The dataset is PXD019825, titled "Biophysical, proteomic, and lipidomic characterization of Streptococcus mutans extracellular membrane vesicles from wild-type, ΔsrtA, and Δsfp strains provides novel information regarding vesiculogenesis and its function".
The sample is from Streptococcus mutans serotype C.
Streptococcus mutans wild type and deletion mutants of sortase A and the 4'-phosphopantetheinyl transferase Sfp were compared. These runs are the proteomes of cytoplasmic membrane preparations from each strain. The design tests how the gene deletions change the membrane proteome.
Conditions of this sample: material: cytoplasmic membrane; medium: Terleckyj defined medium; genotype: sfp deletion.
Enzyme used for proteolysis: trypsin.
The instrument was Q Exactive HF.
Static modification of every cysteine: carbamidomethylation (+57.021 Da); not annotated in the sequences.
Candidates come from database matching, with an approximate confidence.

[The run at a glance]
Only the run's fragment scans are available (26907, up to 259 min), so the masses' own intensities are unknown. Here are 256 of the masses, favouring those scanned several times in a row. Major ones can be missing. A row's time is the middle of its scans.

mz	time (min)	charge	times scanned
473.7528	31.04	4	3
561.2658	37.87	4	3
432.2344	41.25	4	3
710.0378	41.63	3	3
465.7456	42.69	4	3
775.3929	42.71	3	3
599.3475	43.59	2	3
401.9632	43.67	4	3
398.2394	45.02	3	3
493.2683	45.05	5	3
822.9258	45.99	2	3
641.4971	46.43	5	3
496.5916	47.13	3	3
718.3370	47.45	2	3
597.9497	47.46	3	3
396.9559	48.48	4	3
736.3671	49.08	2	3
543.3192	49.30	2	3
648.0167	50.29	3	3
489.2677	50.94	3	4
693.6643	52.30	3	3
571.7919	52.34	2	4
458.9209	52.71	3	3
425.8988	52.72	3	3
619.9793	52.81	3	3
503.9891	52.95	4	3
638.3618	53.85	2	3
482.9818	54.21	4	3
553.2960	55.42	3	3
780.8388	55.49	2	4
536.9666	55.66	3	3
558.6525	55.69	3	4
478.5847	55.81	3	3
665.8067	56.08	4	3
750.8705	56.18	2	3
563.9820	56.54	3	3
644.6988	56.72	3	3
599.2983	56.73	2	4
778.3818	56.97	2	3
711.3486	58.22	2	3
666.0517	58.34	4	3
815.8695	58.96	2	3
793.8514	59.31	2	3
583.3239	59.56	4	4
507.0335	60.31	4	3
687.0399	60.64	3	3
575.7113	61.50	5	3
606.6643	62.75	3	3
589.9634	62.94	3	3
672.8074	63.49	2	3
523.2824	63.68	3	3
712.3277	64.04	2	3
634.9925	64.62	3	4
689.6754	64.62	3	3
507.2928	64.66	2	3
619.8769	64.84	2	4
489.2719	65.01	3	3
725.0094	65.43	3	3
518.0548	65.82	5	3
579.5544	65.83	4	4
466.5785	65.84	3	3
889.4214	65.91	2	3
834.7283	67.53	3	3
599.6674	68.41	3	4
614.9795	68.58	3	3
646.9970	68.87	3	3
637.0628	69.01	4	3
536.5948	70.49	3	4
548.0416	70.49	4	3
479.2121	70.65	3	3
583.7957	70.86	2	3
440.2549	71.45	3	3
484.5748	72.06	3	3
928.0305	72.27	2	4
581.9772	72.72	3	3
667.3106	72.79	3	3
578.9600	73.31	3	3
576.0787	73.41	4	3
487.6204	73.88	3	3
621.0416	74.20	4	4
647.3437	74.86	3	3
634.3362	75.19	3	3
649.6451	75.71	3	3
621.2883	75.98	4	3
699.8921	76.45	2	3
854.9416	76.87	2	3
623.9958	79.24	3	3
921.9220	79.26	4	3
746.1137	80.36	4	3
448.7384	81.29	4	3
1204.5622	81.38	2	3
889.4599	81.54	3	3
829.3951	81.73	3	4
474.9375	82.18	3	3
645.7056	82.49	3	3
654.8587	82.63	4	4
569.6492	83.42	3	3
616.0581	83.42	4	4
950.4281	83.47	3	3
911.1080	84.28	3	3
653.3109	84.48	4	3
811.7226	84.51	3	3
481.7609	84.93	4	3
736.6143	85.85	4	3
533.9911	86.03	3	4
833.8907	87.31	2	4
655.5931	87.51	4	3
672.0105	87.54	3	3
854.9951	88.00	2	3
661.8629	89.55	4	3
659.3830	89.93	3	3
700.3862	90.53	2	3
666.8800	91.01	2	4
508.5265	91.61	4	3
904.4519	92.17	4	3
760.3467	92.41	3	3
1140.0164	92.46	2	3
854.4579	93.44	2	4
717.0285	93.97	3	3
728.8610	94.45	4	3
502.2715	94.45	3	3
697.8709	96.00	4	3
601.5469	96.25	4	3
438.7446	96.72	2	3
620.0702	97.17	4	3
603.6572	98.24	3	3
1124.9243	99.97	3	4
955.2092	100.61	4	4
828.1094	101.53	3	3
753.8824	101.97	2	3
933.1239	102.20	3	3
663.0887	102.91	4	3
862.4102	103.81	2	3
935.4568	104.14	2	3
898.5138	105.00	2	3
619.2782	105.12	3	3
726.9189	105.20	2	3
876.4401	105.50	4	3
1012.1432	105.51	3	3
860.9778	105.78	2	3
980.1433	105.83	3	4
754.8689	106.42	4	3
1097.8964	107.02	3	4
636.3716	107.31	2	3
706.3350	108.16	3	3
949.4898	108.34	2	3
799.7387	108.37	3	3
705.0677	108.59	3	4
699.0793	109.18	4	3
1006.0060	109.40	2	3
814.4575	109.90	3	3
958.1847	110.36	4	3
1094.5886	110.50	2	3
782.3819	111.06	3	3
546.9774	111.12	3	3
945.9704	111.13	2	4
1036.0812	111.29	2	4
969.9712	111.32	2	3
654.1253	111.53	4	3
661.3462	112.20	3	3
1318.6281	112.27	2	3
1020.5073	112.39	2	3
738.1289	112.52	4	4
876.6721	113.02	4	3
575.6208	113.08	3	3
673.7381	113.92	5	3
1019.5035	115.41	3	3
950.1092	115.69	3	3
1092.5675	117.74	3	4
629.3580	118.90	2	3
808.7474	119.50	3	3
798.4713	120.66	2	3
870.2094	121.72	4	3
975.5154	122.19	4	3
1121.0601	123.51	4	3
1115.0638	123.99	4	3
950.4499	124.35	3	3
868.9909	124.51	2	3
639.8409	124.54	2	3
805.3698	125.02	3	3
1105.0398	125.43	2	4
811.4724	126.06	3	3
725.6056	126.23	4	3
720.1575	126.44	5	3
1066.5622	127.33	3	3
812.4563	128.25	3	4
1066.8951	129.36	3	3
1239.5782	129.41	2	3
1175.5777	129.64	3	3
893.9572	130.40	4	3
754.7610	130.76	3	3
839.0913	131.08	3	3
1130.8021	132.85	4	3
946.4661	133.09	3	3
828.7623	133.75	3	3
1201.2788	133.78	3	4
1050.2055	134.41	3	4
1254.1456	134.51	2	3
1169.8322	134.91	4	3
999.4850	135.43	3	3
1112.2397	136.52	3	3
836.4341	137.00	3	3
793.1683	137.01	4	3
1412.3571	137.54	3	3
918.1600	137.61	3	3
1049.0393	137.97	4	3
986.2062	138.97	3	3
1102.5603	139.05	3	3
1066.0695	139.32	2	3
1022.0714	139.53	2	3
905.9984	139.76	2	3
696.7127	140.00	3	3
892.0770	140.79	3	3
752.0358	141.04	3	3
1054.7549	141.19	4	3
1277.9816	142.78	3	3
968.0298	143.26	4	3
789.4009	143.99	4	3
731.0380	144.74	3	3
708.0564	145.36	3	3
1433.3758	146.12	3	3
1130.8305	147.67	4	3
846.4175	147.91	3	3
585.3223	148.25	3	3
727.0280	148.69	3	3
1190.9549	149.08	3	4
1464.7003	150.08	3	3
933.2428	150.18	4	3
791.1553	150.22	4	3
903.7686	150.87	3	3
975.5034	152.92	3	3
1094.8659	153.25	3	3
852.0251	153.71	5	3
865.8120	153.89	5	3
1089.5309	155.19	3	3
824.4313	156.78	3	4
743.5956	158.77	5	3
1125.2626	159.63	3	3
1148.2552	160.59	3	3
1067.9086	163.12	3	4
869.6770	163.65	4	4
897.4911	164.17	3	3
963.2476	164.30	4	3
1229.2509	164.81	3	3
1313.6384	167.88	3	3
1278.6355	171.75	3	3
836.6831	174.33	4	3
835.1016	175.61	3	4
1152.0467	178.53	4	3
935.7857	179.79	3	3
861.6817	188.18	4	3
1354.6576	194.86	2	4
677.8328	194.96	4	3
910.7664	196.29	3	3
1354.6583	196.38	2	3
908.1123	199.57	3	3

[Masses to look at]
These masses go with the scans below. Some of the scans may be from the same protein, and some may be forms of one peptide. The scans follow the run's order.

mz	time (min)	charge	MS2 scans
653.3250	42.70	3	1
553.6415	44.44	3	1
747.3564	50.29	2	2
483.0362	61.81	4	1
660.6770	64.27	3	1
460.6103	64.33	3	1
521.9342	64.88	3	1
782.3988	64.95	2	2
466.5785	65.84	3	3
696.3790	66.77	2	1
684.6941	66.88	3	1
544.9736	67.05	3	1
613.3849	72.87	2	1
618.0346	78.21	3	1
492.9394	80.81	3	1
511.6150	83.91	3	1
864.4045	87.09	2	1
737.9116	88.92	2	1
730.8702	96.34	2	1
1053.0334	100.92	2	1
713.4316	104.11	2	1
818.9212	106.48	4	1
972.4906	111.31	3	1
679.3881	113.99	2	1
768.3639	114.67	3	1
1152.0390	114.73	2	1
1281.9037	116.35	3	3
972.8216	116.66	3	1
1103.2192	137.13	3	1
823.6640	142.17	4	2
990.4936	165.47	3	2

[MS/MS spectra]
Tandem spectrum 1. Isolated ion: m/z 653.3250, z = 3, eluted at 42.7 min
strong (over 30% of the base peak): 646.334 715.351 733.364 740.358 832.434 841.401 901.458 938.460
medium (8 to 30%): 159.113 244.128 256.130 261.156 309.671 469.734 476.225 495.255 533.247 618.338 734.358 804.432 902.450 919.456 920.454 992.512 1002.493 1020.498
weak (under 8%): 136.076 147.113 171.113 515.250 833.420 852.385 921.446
Peak assignments: {"938.460": "y9+", "733.364": "b7+", "715.351": "b7-H2O+", "740.358": "y7+", "841.401": "y8+", "832.434": "b8+", "646.334": "b6+", "901.458": "b9-H2O+", "804.432": "a8+", "256.130": "internal PTG", "902.450": "b9-NH3+", "992.512": "a10+", "469.734": "y9++", "261.156": "y2+", "476.225": "b4+", "1020.498": "b10+", "618.338": "a6+", "1002.493": "b10-H2O+", "920.454": "y9-H2O+", "533.247": "b5+", "495.255": "y4+", "919.456": "b9+", "244.128": "y2-NH3+", "147.113": "y1+", "136.076": "Imm-Y", "515.250": "internal PTGSTA", "171.113": "internal GI"}
Suggested sequence: FRGDGISVSTPTGSTAYNK, high
Source protein: NAD kinase (nadK, Q8DU98)

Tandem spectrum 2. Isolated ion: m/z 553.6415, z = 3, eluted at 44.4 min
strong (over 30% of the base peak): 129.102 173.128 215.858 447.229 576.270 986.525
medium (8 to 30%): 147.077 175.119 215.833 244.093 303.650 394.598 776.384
Peak assignments: {"986.525": "y9+", "447.229": "y4+", "576.270": "y5+", "244.093": "b3-H2O+", "147.077": "a2+", "776.384": "y7+", "175.119": "y1+"}
Suggested sequence: SSSIGIKPISIEGSQR, fairly high
Source protein: Isocitrate dehydrogenase [NADP] (icd, Q59940)

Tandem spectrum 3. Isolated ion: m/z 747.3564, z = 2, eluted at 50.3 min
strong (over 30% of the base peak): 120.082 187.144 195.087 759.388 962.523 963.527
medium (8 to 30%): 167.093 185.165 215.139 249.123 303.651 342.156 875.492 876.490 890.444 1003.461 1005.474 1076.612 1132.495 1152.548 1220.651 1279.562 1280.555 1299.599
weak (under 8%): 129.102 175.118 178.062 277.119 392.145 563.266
Peak assignments: {"187.144": "a2+", "759.388": "y7+", "120.082": "Imm-F", "215.139": "b2+", "1003.461": "y9+", "1279.562": "y11+", "249.123": "internal FE-CO", "1132.495": "y10+", "129.102": "y1-H2O+", "277.119": "internal FE", "563.266": "y5+", "392.145": "internal FED"}
Suggested sequence: TIFEDEPVSEEAK, fairly high
Source protein: DUF536 domain-containing protein (IGS65_005905, A0AAX1K1N8)

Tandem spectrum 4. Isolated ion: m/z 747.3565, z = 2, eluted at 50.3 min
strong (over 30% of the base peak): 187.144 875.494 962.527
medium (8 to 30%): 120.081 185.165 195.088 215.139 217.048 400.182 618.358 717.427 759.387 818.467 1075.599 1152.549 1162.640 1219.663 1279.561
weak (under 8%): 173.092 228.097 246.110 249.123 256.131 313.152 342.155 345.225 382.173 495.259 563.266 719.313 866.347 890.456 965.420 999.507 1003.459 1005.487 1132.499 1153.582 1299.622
The same precursor as scan 3 and at about the same time. Recurring here: that scan's b2+, y5+, y7+, y9+, y10+ and y11+.
Peak assignments: {"187.144": "a2+", "759.387": "y7+", "1279.561": "y11+", "120.081": "Imm-F", "215.139": "b2+", "1003.459": "y9+", "1132.499": "y10+", "563.266": "y5+"}
Suggested sequence: TIFEDEPVSEEAK, fairly high
Source protein: DUF536 domain-containing protein (IGS65_005905, A0AAX1K1N8)
Likely also present: ATTGSISGTVSSVGIR (2+), giving b2+ 173.092, y3+ 345.225, y6+ 618.358, y7+ 717.427, y8+ 818.467, y9+ 875.494, y10+ 962.527, y12+ 1162.640, y13+ 1219.663

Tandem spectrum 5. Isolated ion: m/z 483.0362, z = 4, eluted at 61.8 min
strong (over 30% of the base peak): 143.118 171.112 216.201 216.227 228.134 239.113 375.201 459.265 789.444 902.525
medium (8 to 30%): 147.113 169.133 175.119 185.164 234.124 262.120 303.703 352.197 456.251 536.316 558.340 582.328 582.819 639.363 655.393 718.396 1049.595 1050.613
Peak assignments: {"459.265": "y5+", "228.134": "internal GGI", "239.113": "b2+", "558.340": "y6+", "175.119": "y1+", "655.393": "y7+", "536.316": "b5+", "352.197": "b3+"}
Suggested sequence: THLLAIKGPLETPVGGGIR, fairly high
Source protein: Isocitrate dehydrogenase [NADP] (icd, Q59940)

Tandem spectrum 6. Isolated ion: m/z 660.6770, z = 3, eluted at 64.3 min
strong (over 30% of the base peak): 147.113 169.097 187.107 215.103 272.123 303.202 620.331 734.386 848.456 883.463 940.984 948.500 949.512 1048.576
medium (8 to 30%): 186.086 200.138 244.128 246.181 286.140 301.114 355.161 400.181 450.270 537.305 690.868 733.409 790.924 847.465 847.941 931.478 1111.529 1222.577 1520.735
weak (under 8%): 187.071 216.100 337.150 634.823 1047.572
Peak assignments: none made
Suggested sequence: unidentified

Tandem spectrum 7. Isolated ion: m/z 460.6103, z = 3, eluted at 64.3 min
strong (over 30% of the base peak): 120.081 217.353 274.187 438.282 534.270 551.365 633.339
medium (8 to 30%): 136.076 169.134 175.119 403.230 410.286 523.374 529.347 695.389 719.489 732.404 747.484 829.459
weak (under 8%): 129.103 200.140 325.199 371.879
Peak assignments: {"551.365": "b5+", "633.339": "y5+", "438.282": "b4+", "534.270": "y4+", "274.187": "y2+", "175.119": "y1+", "732.404": "y6+", "747.484": "b7+", "523.374": "a5+", "719.489": "a7+", "829.459": "y7+", "410.286": "a4+", "403.230": "y3+", "325.199": "b3+"}
Suggested sequence: RPAILPVVMEVR, high
Source protein: Ribonuclease J (rnj, A0AAX1K353)

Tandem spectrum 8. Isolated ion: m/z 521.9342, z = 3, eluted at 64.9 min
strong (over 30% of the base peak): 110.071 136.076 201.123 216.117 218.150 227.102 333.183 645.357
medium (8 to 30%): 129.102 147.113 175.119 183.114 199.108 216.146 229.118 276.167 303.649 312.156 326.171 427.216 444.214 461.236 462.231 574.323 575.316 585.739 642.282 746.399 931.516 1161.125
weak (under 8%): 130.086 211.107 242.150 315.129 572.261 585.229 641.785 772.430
Peak assignments: {"136.076": "Imm-Y", "227.102": "internal PE", "201.123": "a2+", "645.357": "y6+", "218.150": "y2+", "461.236": "y4+", "326.171": "internal PEV", "574.323": "y5+", "746.399": "y7+", "129.102": "y1-H2O+", "229.118": "b2+", "199.108": "internal TP", "147.113": "y1+", "312.156": "b3-H2O+", "444.214": "y4-NH3+", "427.216": "b4+", "211.107": "b2-H2O+", "242.150": "internal IQ", "130.086": "y1-NH3+", "315.129": "internal QDA"}
Suggested sequence: EVTPEVYTAIQDAK, high
Source protein: Sugar-phosphatase (SMU_718c, Q8DV06)

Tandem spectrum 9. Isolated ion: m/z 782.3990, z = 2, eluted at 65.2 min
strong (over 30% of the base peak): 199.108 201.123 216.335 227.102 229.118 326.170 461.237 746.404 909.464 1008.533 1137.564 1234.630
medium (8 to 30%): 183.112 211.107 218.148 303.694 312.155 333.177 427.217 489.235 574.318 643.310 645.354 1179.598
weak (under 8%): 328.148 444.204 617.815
The same neutral mass as scan 8, at another charge and at about the same time. Shared peaks include scan 8's b2+, b4+, y2+, y4+, y5+, y6+ and y7+.
Peak assignments: {"227.102": "internal PE", "909.464": "y8+", "1234.630": "y11+", "201.123": "a2+", "1008.533": "y9+", "326.170": "internal PEV", "199.108": "internal TP", "746.404": "y7+", "1137.564": "y10+", "229.118": "b2+", "461.237": "y4+", "312.155": "b3-H2O+", "645.354": "y6+", "574.318": "y5+", "211.107": "b2-H2O+", "333.177": "y3+", "427.217": "b4+", "489.235": "internal PEVY", "218.148": "y2+", "617.815": "y11++", "444.204": "y4-NH3+", "328.148": "internal TPE"}
Suggested sequence: EVTPEVYTAIQDAK, high
Source protein: Sugar-phosphatase (SMU_718c, Q8DV06)

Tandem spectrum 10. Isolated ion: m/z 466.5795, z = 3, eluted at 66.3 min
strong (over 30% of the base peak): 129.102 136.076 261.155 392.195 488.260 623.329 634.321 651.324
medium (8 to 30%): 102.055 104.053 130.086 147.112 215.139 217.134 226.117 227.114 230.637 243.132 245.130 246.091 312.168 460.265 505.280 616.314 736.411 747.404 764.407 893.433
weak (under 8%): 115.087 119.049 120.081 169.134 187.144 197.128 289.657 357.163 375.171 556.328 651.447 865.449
Peak assignments: {"651.324": "b5+", "136.076": "Imm-Y", "623.329": "a5+", "488.260": "b4+", "261.155": "y2+", "392.195": "y3+", "634.321": "y5+", "129.102": "y1-H2O+", "505.280": "y4+", "215.139": "internal LE-CO", "243.132": "internal LE", "227.114": "b2-NH3+", "460.265": "a4+", "764.407": "b6+", "147.112": "y1+", "104.053": "Imm-M", "217.134": "internal PF-CO", "245.130": "internal PF", "736.411": "a6+", "102.055": "Imm-E", "130.086": "y1-NH3+", "747.404": "y6+", "616.314": "y5-H2O+", "246.091": "internal MN", "120.081": "Imm-F", "375.171": "y3-NH3+"}
Suggested sequence: SRPFYLEIMNK, high
Source protein: Sugar-phosphatase (SMU_718c, Q8DV06)

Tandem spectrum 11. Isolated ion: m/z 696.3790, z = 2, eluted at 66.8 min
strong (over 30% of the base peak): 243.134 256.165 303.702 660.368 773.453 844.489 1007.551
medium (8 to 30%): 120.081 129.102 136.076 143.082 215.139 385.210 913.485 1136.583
Peak assignments: {"844.489": "y8+", "1007.551": "y9+", "660.368": "y6+", "773.453": "y7+", "243.134": "internal IE", "256.165": "b3+", "136.076": "Imm-Y", "215.139": "internal LT", "129.102": "y1-H2O+", "143.082": "b2+", "385.210": "b4+"}
Suggested sequence: AAIEYALANNLTK, high
Source protein: Isocitrate dehydrogenase [NADP] (icd, Q59940)

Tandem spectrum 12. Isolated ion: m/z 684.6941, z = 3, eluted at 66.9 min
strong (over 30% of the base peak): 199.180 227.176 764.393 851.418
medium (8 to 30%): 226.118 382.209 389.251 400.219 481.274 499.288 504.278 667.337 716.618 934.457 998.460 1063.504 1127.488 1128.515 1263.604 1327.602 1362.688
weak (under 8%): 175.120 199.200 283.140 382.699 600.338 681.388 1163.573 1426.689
Peak assignments: {"199.180": "a2+", "764.393": "y6+", "227.176": "b2+", "851.418": "y7+", "389.251": "y3+", "400.219": "internal VGDK", "1327.602": "y11+", "934.457": "y8-CH4SO+", "1063.504": "y9-CH4SO+", "1127.488": "y9+", "504.278": "y4+", "667.337": "y5+", "1362.688": "y12-CH4SO+", "998.460": "y8+", "1426.689": "y12+", "382.699": "y6++", "175.120": "y1+"}
Suggested sequence: ILVGDKVTVEM(ox)SPYDLTR, high
Source protein: Translation initiation factor IF-1 (infA, Q8DS34)

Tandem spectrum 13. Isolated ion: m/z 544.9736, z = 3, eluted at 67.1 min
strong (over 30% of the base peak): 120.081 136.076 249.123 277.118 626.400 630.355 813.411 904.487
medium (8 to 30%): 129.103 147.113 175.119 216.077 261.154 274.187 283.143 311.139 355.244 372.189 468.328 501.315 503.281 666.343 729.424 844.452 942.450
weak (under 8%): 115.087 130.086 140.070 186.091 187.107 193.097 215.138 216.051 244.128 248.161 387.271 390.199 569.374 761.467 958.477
Peak assignments: {"120.081": "b2-NH3++", "904.487": "b8+", "136.076": "Imm-Y", "630.355": "y5+", "626.400": "b6+", "501.315": "y4+", "844.452": "y7+", "729.424": "y6+", "175.119": "y1+", "468.328": "b4+", "355.244": "b3+", "274.187": "y2+", "569.374": "b5+", "387.271": "y3+", "215.138": "internal LT"}
Suggested sequence: RVVLTGYDVENIVR, high
Source protein: Ribonuclease J (rnj, A0AAX1K353)

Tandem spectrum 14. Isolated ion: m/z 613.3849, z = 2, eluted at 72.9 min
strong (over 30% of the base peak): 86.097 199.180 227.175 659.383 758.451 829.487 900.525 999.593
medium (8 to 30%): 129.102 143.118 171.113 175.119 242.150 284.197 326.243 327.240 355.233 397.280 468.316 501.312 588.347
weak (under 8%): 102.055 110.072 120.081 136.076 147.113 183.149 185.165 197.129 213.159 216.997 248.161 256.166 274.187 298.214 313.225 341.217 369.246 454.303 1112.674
Peak assignments: {"999.593": "y10+", "199.180": "a2+", "900.525": "y9+", "227.175": "b2+", "86.097": "Imm-L/I", "829.487": "y8+", "659.383": "y6+", "758.451": "y7+", "588.347": "y5+", "326.243": "b3+", "242.150": "internal VAA", "171.113": "internal VA", "175.119": "y1+", "355.233": "internal IVAA", "143.118": "internal VA-CO", "284.197": "internal IVA", "397.280": "b4+", "468.316": "b5+", "501.312": "y4+", "213.159": "internal IV", "185.165": "internal IV-CO", "274.187": "y2+", "1112.674": "y11+", "341.217": "internal VAAV"}
Suggested sequence: IIVAAVASNLVR, high
Source protein: Ribonuclease J (rnj, A0AAX1K353)

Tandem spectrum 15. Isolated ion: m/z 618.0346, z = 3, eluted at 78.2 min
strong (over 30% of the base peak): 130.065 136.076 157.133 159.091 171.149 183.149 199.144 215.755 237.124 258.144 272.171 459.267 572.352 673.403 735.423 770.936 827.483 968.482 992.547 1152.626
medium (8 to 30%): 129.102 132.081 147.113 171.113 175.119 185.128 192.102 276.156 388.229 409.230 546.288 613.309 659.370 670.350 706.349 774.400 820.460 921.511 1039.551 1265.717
Peak assignments: {"171.149": "a2+", "199.144": "b2+", "770.936": "y15++", "827.483": "y16++", "258.144": "y2-H2O+", "735.423": "y14++", "409.230": "y7++", "147.113": "y1+", "129.102": "y1-H2O+", "276.156": "y2+"}
Suggested sequence: VVIATGRPIAGVTDLLEK, fairly high
Source protein: Sugar-phosphatase (SMU_718c, Q8DV06)
Likely also present: YTPSNQAVATFTLAVNR (3+), giving y1+ 175.119, y3+ 388.229, y4+ 459.267, y5+ 572.352, y6+ 673.403, y8+ 921.511, y9+ 992.547

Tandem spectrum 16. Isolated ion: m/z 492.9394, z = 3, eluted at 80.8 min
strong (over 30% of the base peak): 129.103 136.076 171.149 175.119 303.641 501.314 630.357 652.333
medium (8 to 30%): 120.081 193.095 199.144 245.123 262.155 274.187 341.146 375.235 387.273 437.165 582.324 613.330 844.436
Against scan 13, this peptide measures about 156.10 Da lighter. Recurring here: scan 13's y1+, y2+, y3+, y4+ and y5+. Shifted by that mass: that scan's b3+ to 199.144 (b2+ here).
Peak assignments: {"136.076": "Imm-Y", "501.314": "y4+", "630.357": "y5+", "171.149": "a2+", "175.119": "y1+", "199.144": "b2+", "274.187": "y2+", "613.330": "y5-NH3+", "437.165": "internal TGYD", "387.273": "y3+"}
Suggested sequence: VVLTGYDVENIVR, high
Source protein: Ribonuclease J (rnj, A0AAX1K353)

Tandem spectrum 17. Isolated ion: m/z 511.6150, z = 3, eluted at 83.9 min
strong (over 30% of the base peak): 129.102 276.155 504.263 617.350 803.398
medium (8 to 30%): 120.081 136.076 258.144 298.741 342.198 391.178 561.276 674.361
Peak assignments: {"803.398": "b6+", "276.155": "y2+", "504.263": "y4+", "617.350": "y5+", "129.102": "y1-H2O+", "120.081": "Imm-F", "561.276": "b4+", "258.144": "y2-H2O+", "674.361": "b5+", "391.178": "y3+"}
Suggested sequence: QREFLEILIDEK, high
Source protein: DUF536 domain-containing protein (IGS65_005905, A0AAX1K1N8)

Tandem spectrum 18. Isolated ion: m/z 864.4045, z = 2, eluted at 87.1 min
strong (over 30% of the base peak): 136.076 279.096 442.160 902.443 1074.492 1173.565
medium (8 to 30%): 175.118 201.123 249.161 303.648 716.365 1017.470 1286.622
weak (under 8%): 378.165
Peak assignments: {"1074.492": "y9+", "136.076": "Imm-Y", "1173.565": "y10+", "902.443": "y7+", "442.160": "b3+", "279.096": "b2+", "716.365": "y6+", "1017.470": "y8+", "175.118": "y1+"}
Suggested sequence: YDYIVGDWGNEQLR, high
Source protein: DUF1027 domain-containing protein (IGS65_005320, A0AAX1K0D6)

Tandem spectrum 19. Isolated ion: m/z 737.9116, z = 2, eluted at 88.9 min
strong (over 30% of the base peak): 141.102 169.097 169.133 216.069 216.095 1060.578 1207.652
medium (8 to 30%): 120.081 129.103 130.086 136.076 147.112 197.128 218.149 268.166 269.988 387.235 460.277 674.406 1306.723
Peak assignments: {"169.097": "b2+", "1207.652": "y11+", "141.102": "a2+", "1060.578": "y10+", "169.133": "internal PV-CO", "197.128": "internal PV", "120.081": "Imm-F", "268.166": "b3+", "674.406": "y6+", "147.112": "y1+", "218.149": "y2+", "460.277": "y4+", "129.103": "y1-H2O+", "1306.723": "y12+", "130.086": "y1-NH3+"}
Suggested sequence: APVFGSELTIELAK, high
Source protein: Ribonuclease J (rnj, A0AAX1K353)

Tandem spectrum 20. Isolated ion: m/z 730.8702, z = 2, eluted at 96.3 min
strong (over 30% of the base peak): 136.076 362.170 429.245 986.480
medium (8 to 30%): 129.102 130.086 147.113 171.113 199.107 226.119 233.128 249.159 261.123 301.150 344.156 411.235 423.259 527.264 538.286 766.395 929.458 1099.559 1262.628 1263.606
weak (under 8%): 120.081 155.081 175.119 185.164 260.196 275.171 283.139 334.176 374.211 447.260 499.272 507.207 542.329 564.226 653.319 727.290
Peak assignments: {"136.076": "Imm-Y", "986.480": "y8+", "362.170": "b3+", "233.128": "internal PY-CO", "171.113": "a2+", "261.123": "internal PY", "1099.559": "y9+", "199.107": "b2+", "1262.628": "y10+", "129.102": "y1-H2O+", "147.113": "y1+", "423.259": "y3+", "538.286": "y4+", "130.086": "y1-NH3+", "766.395": "y6+", "344.156": "b3-H2O+", "929.458": "y7+", "447.260": "internal IGYL", "334.176": "a3+", "260.196": "y2+", "507.207": "internal YLDD"}
Suggested sequence: TPYIGYLDDYLK, high
Source protein: DUF1027 domain-containing protein (IGS65_005320, A0AAX1K0D6)

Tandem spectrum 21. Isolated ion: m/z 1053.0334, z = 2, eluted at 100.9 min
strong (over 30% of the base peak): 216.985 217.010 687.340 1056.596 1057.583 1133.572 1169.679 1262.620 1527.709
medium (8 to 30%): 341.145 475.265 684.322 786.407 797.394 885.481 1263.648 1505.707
Peak assignments: {"1056.596": "y9+", "1169.679": "y10+", "684.322": "internal PNETLE", "341.145": "internal PNE"}
Suggested sequence: AYNETGNWLPNETLEIIK, low
Source protein: Isocitrate dehydrogenase [NADP] (icd, Q59940), if the peptide is right

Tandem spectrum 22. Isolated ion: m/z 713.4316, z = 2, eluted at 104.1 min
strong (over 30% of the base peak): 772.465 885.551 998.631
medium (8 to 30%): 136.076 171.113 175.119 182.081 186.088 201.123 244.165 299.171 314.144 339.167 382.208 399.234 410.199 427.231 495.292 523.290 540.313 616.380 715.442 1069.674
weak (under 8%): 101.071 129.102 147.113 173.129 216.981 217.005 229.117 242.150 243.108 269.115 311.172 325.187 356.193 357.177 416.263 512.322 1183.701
Peak assignments: {"885.551": "y9+", "772.465": "y8+", "998.631": "y10+", "427.231": "b5+", "616.380": "y6+", "1069.674": "y11+", "201.123": "internal SI", "410.199": "b5-NH3+", "314.144": "internal GANA", "171.113": "b2+", "299.171": "internal NAI", "715.442": "y7+", "339.167": "b4-NH3+", "540.313": "b6+", "523.290": "b6-NH3+", "186.088": "internal AN", "399.234": "y4-NH3+", "175.119": "y1+", "243.108": "internal GAN", "356.193": "b4+", "512.322": "y5-NH3+", "1183.701": "y12+", "416.263": "y4+", "173.129": "internal SI-CO", "242.150": "b3+"}
Suggested sequence: LGANAILGVSIAVAR as its M+1 isotope, fairly high
Source protein: Enolase (eno, Q8DTS9)

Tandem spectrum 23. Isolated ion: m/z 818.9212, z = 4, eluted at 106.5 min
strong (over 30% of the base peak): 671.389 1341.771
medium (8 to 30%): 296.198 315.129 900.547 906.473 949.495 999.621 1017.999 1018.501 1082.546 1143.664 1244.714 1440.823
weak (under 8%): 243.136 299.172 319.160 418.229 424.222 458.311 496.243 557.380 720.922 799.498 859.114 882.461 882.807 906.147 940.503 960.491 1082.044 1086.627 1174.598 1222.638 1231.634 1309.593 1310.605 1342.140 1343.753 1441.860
Peak assignments: none made
Suggested sequence: unassigned

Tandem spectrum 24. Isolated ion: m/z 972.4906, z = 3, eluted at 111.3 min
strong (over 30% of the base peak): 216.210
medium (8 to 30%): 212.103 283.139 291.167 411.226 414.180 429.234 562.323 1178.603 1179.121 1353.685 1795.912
Peak assignments: {"411.226": "b4-H2O+", "562.323": "y6+", "291.167": "y3+", "283.139": "internal PNA", "429.234": "b4+", "1178.603": "y22++", "212.103": "internal PN", "414.180": "internal MPNA"}
Suggested sequence: VVETMPNAMFTVELENGHQILATVSGK, low
Source protein: Translation initiation factor IF-1 (infA, Q8DS34), if the peptide is right

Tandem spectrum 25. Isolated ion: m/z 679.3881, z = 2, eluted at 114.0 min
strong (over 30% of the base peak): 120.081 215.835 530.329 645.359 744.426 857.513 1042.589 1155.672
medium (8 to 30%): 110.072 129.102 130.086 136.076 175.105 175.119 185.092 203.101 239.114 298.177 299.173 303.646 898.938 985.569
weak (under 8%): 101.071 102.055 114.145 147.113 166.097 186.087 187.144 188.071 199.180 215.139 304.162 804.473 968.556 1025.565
Peak assignments: {"1042.589": "y9+", "744.426": "y6+", "857.513": "y7+", "1155.672": "y10+", "645.359": "y5+", "530.329": "y4+", "203.101": "b2+", "185.092": "b2-H2O+", "175.119": "y1+", "299.173": "internal IGQ", "175.105": "a2+", "298.177": "b3-H2O+", "985.569": "y8+", "101.071": "Imm-Q", "1025.565": "y9-NH3+", "215.139": "internal TI", "187.144": "internal TI-CO", "102.055": "Imm-E", "186.087": "internal GQ", "304.162": "y2+", "968.556": "y8-NH3+"}
Suggested sequence: TTIGQLVDLLER, high
Source protein: MarR family transcriptional regulator (IGS65_008795, A0AAX1K1X5)

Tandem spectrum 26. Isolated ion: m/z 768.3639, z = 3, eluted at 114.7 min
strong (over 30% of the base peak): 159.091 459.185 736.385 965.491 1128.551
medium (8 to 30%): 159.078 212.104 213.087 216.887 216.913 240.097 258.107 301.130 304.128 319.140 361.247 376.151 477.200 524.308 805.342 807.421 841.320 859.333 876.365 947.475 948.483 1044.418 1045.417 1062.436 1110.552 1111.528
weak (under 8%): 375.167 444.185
Peak assignments: {"159.091": "Imm-W", "736.385": "y6+", "1128.551": "y10+", "965.491": "y9+", "524.308": "y4+", "1045.417": "b8-NH3+", "240.097": "b2-H2O+", "376.151": "internal PDY", "477.200": "internal PDYT", "1110.552": "y10-H2O+", "876.365": "b7+", "859.333": "b7-NH3+", "159.078": "internal GT", "807.421": "y7+", "319.140": "internal FGN", "301.130": "internal NW", "1111.528": "y10-NH3+", "1062.436": "b8+", "213.087": "internal PD", "361.247": "y3+", "948.483": "y9-NH3+", "258.107": "b2+", "947.475": "y9-H2O+", "1044.418": "b8-H2O+", "444.185": "b4-H2O+"}
Suggested sequence: EQFGNWNWIYGTAPDYTIK, high
Source protein: lipoate--protein ligase (lplA, Q8DWD3)

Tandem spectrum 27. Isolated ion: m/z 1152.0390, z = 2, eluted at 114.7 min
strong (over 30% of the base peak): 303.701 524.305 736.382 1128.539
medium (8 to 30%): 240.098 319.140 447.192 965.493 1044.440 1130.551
The same neutral mass as scan 26, at another charge and at about the same time. Shared peaks include that scan's y4+, y6+, y9+ and y10+.
Peak assignments: {"736.382": "y6+", "1128.539": "y10+", "524.305": "y4+", "965.493": "y9+", "1044.440": "b8-H2O+", "240.098": "b2-H2O+", "319.140": "internal FGN"}
Suggested sequence: EQFGNWNWIYGTAPDYTIK, low
Source protein: lipoate--protein ligase (lplA, Q8DWD3), if the peptide is right

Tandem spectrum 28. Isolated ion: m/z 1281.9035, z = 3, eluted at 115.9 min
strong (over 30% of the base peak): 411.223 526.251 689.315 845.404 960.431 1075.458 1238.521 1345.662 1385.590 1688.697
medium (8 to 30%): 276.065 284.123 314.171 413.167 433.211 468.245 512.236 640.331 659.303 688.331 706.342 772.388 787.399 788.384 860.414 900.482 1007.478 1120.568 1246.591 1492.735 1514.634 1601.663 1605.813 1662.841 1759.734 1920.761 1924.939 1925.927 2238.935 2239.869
Peak assignments: none made
Suggested sequence: unidentified

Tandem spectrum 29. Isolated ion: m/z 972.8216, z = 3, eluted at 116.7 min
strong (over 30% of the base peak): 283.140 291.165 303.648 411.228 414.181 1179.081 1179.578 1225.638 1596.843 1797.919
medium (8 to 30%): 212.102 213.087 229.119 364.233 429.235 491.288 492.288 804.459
Peak assignments: {"1179.578": "y22++ isotope", "291.165": "y3+", "283.140": "internal PNA", "411.228": "b4-H2O+", "1225.638": "y12+", "1179.081": "y22++", "1596.843": "y15+", "414.181": "internal MPNA", "492.288": "internal HQIL", "491.288": "y5+", "429.235": "b4+"}
Suggested sequence: VVETMPNAMFTVELEN(deam)GHQILATVSGK, low; VVETMPNAMFTVELENGHQ(deam)ILATVSGK, very low
Source protein: Translation initiation factor IF-1 (infA, Q8DS34), if the peptide is right

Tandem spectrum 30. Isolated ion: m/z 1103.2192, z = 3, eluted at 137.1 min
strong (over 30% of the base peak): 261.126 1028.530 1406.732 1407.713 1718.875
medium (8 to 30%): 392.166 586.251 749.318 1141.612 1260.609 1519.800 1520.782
Peak assignments: {"1406.732": "y12+", "261.126": "b2+", "586.251": "internal PEMLD", "392.166": "b3+", "1519.800": "y13+", "749.318": "b6+"}
Suggested sequence: IM(ox)MIDEPEMLDAAIAQLPASLYEHYTVVK, low
Source protein: Sugar-phosphatase (SMU_718c, Q8DV06), if the peptide is right

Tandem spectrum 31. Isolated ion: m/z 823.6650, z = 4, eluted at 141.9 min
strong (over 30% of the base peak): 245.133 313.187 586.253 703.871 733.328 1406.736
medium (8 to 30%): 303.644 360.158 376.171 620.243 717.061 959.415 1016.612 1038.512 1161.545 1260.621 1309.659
Peak assignments: {"1406.736": "y12+", "245.133": "b2+", "313.187": "internal IAQ", "703.871": "y12++", "733.328": "b6+", "586.253": "internal PEMLD", "1038.512": "y8+", "959.415": "b8+", "376.171": "b3+", "1309.659": "y11+", "360.158": "internal MID"}
Suggested sequence: IMMIDEPEMLDAAIAQLPASLYEHYTVVK, fairly high
Source protein: Sugar-phosphatase (SMU_718c, Q8DV06)

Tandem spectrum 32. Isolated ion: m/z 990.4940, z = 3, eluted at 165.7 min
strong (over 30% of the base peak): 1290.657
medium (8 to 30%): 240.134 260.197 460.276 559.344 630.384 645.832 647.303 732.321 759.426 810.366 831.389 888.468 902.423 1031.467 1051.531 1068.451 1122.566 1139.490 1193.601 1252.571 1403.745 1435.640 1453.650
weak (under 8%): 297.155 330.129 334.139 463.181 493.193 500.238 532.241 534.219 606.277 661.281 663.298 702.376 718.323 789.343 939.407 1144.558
Peak assignments: {"260.197": "y2+", "297.155": "b3-H2O+"}
Suggested sequence: NSINCEFLQELNTALDYAKENLEIK, low
Source protein: Polyketide biosynthesis enoyl-CoA hydratase (A0A4Y5R181), if the peptide is right

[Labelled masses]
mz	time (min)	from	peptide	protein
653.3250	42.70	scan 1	FRGDGISVSTPTGSTAYNK	nadK
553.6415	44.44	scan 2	SSSIGIKPISIEGSQR	icd
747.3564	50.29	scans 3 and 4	TIFEDEPVSEEAK	DUF536 domain-containing protein (A0AAX1K1N8)
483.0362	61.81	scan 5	THLLAIKGPLETPVGGGIR	icd
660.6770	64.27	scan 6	no label	-
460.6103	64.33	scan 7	RPAILPVVMEVR	rnj
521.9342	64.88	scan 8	EVTPEVYTAIQDAK	Sugar-phosphatase (Q8DV06)
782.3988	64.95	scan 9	EVTPEVYTAIQDAK	Sugar-phosphatase (Q8DV06)
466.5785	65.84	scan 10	SRPFYLEIMNK	Sugar-phosphatase (Q8DV06)
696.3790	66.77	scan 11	AAIEYALANNLTK	icd
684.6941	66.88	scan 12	ILVGDKVTVEM(ox)SPYDLTR	infA
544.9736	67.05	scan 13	RVVLTGYDVENIVR	rnj
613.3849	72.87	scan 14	IIVAAVASNLVR	rnj
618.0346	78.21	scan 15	VVIATGRPIAGVTDLLEK	Sugar-phosphatase (Q8DV06)
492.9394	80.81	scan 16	VVLTGYDVENIVR	rnj
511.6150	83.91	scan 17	QREFLEILIDEK	DUF536 domain-containing protein (A0AAX1K1N8)
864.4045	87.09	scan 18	YDYIVGDWGNEQLR	DUF1027 domain-containing protein (A0AAX1K0D6)
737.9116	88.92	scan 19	APVFGSELTIELAK	rnj
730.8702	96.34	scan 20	TPYIGYLDDYLK	DUF1027 domain-containing protein (A0AAX1K0D6)
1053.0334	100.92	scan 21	AYNETGNWLPNETLEIIK (uncertain)	icd, if the peptide is right
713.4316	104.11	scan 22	LGANAILGVSIAVAR as its M+1 isotope	eno
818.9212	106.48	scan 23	no label	-
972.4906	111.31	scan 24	VVETMPNAMFTVELENGHQILATVSGK (uncertain)	infA, if the peptide is right
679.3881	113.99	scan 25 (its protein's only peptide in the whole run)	TTIGQLVDLLER	MarR family transcriptional regulator (A0AAX1K1X5) (rests on one peptide)
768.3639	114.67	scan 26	EQFGNWNWIYGTAPDYTIK	lplA
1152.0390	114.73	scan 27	EQFGNWNWIYGTAPDYTIK (uncertain)	lplA, if the peptide is right
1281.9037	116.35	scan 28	no label	-
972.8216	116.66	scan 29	VVETMPNAMFTVELEN(deam)GHQILATVSGK (only a guess)	infA, if the peptide is right
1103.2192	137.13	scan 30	IM(ox)MIDEPEMLDAAIAQLPASLYEHYTVVK (uncertain)	Sugar-phosphatase (Q8DV06), if the peptide is right
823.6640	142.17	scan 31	IMMIDEPEMLDAAIAQLPASLYEHYTVVK	Sugar-phosphatase (Q8DV06)
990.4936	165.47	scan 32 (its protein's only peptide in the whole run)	NSINCEFLQELNTALDYAKENLEIK (uncertain)	Polyketide biosynthesis enoyl-CoA hydratase (A0A4Y5R181), if the peptide is right (rests on one peptide)

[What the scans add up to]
- Scans 2, 5 and 11: 3 peptides of Isocitrate dehydrogenase [NADP] (icd, Q59940). These scans cover residues 83-101, 182-197 and 201-213 of its 393 residues. Scan 21 may belong here too.
- Scans 3, 4 and 17: 2 peptides of DUF536 domain-containing protein (IGS65_005905, A0AAX1K1N8). These scans cover residues 58-82 of its 171 residues.
- Scans 7, 13, 14, 16 and 19: 5 peptides of Ribonuclease J (rnj, A0AAX1K353). These scans cover residues 87-100, 223-234, 248-261 and 543-554 of its 554 residues.
- Scans 8, 9, 10, 15 and 31: 4 peptides of Sugar-phosphatase (SMU_718c, Q8DV06). These scans cover residues 20-33, 39-56 and 153-192 of its 269 residues. Scan 30 may belong here too.
- Scans 18 and 20: 2 peptides of DUF1027 domain-containing protein (IGS65_005320, A0AAX1K0D6). These scans cover residues 60-73 and 88-99 of its 182 residues.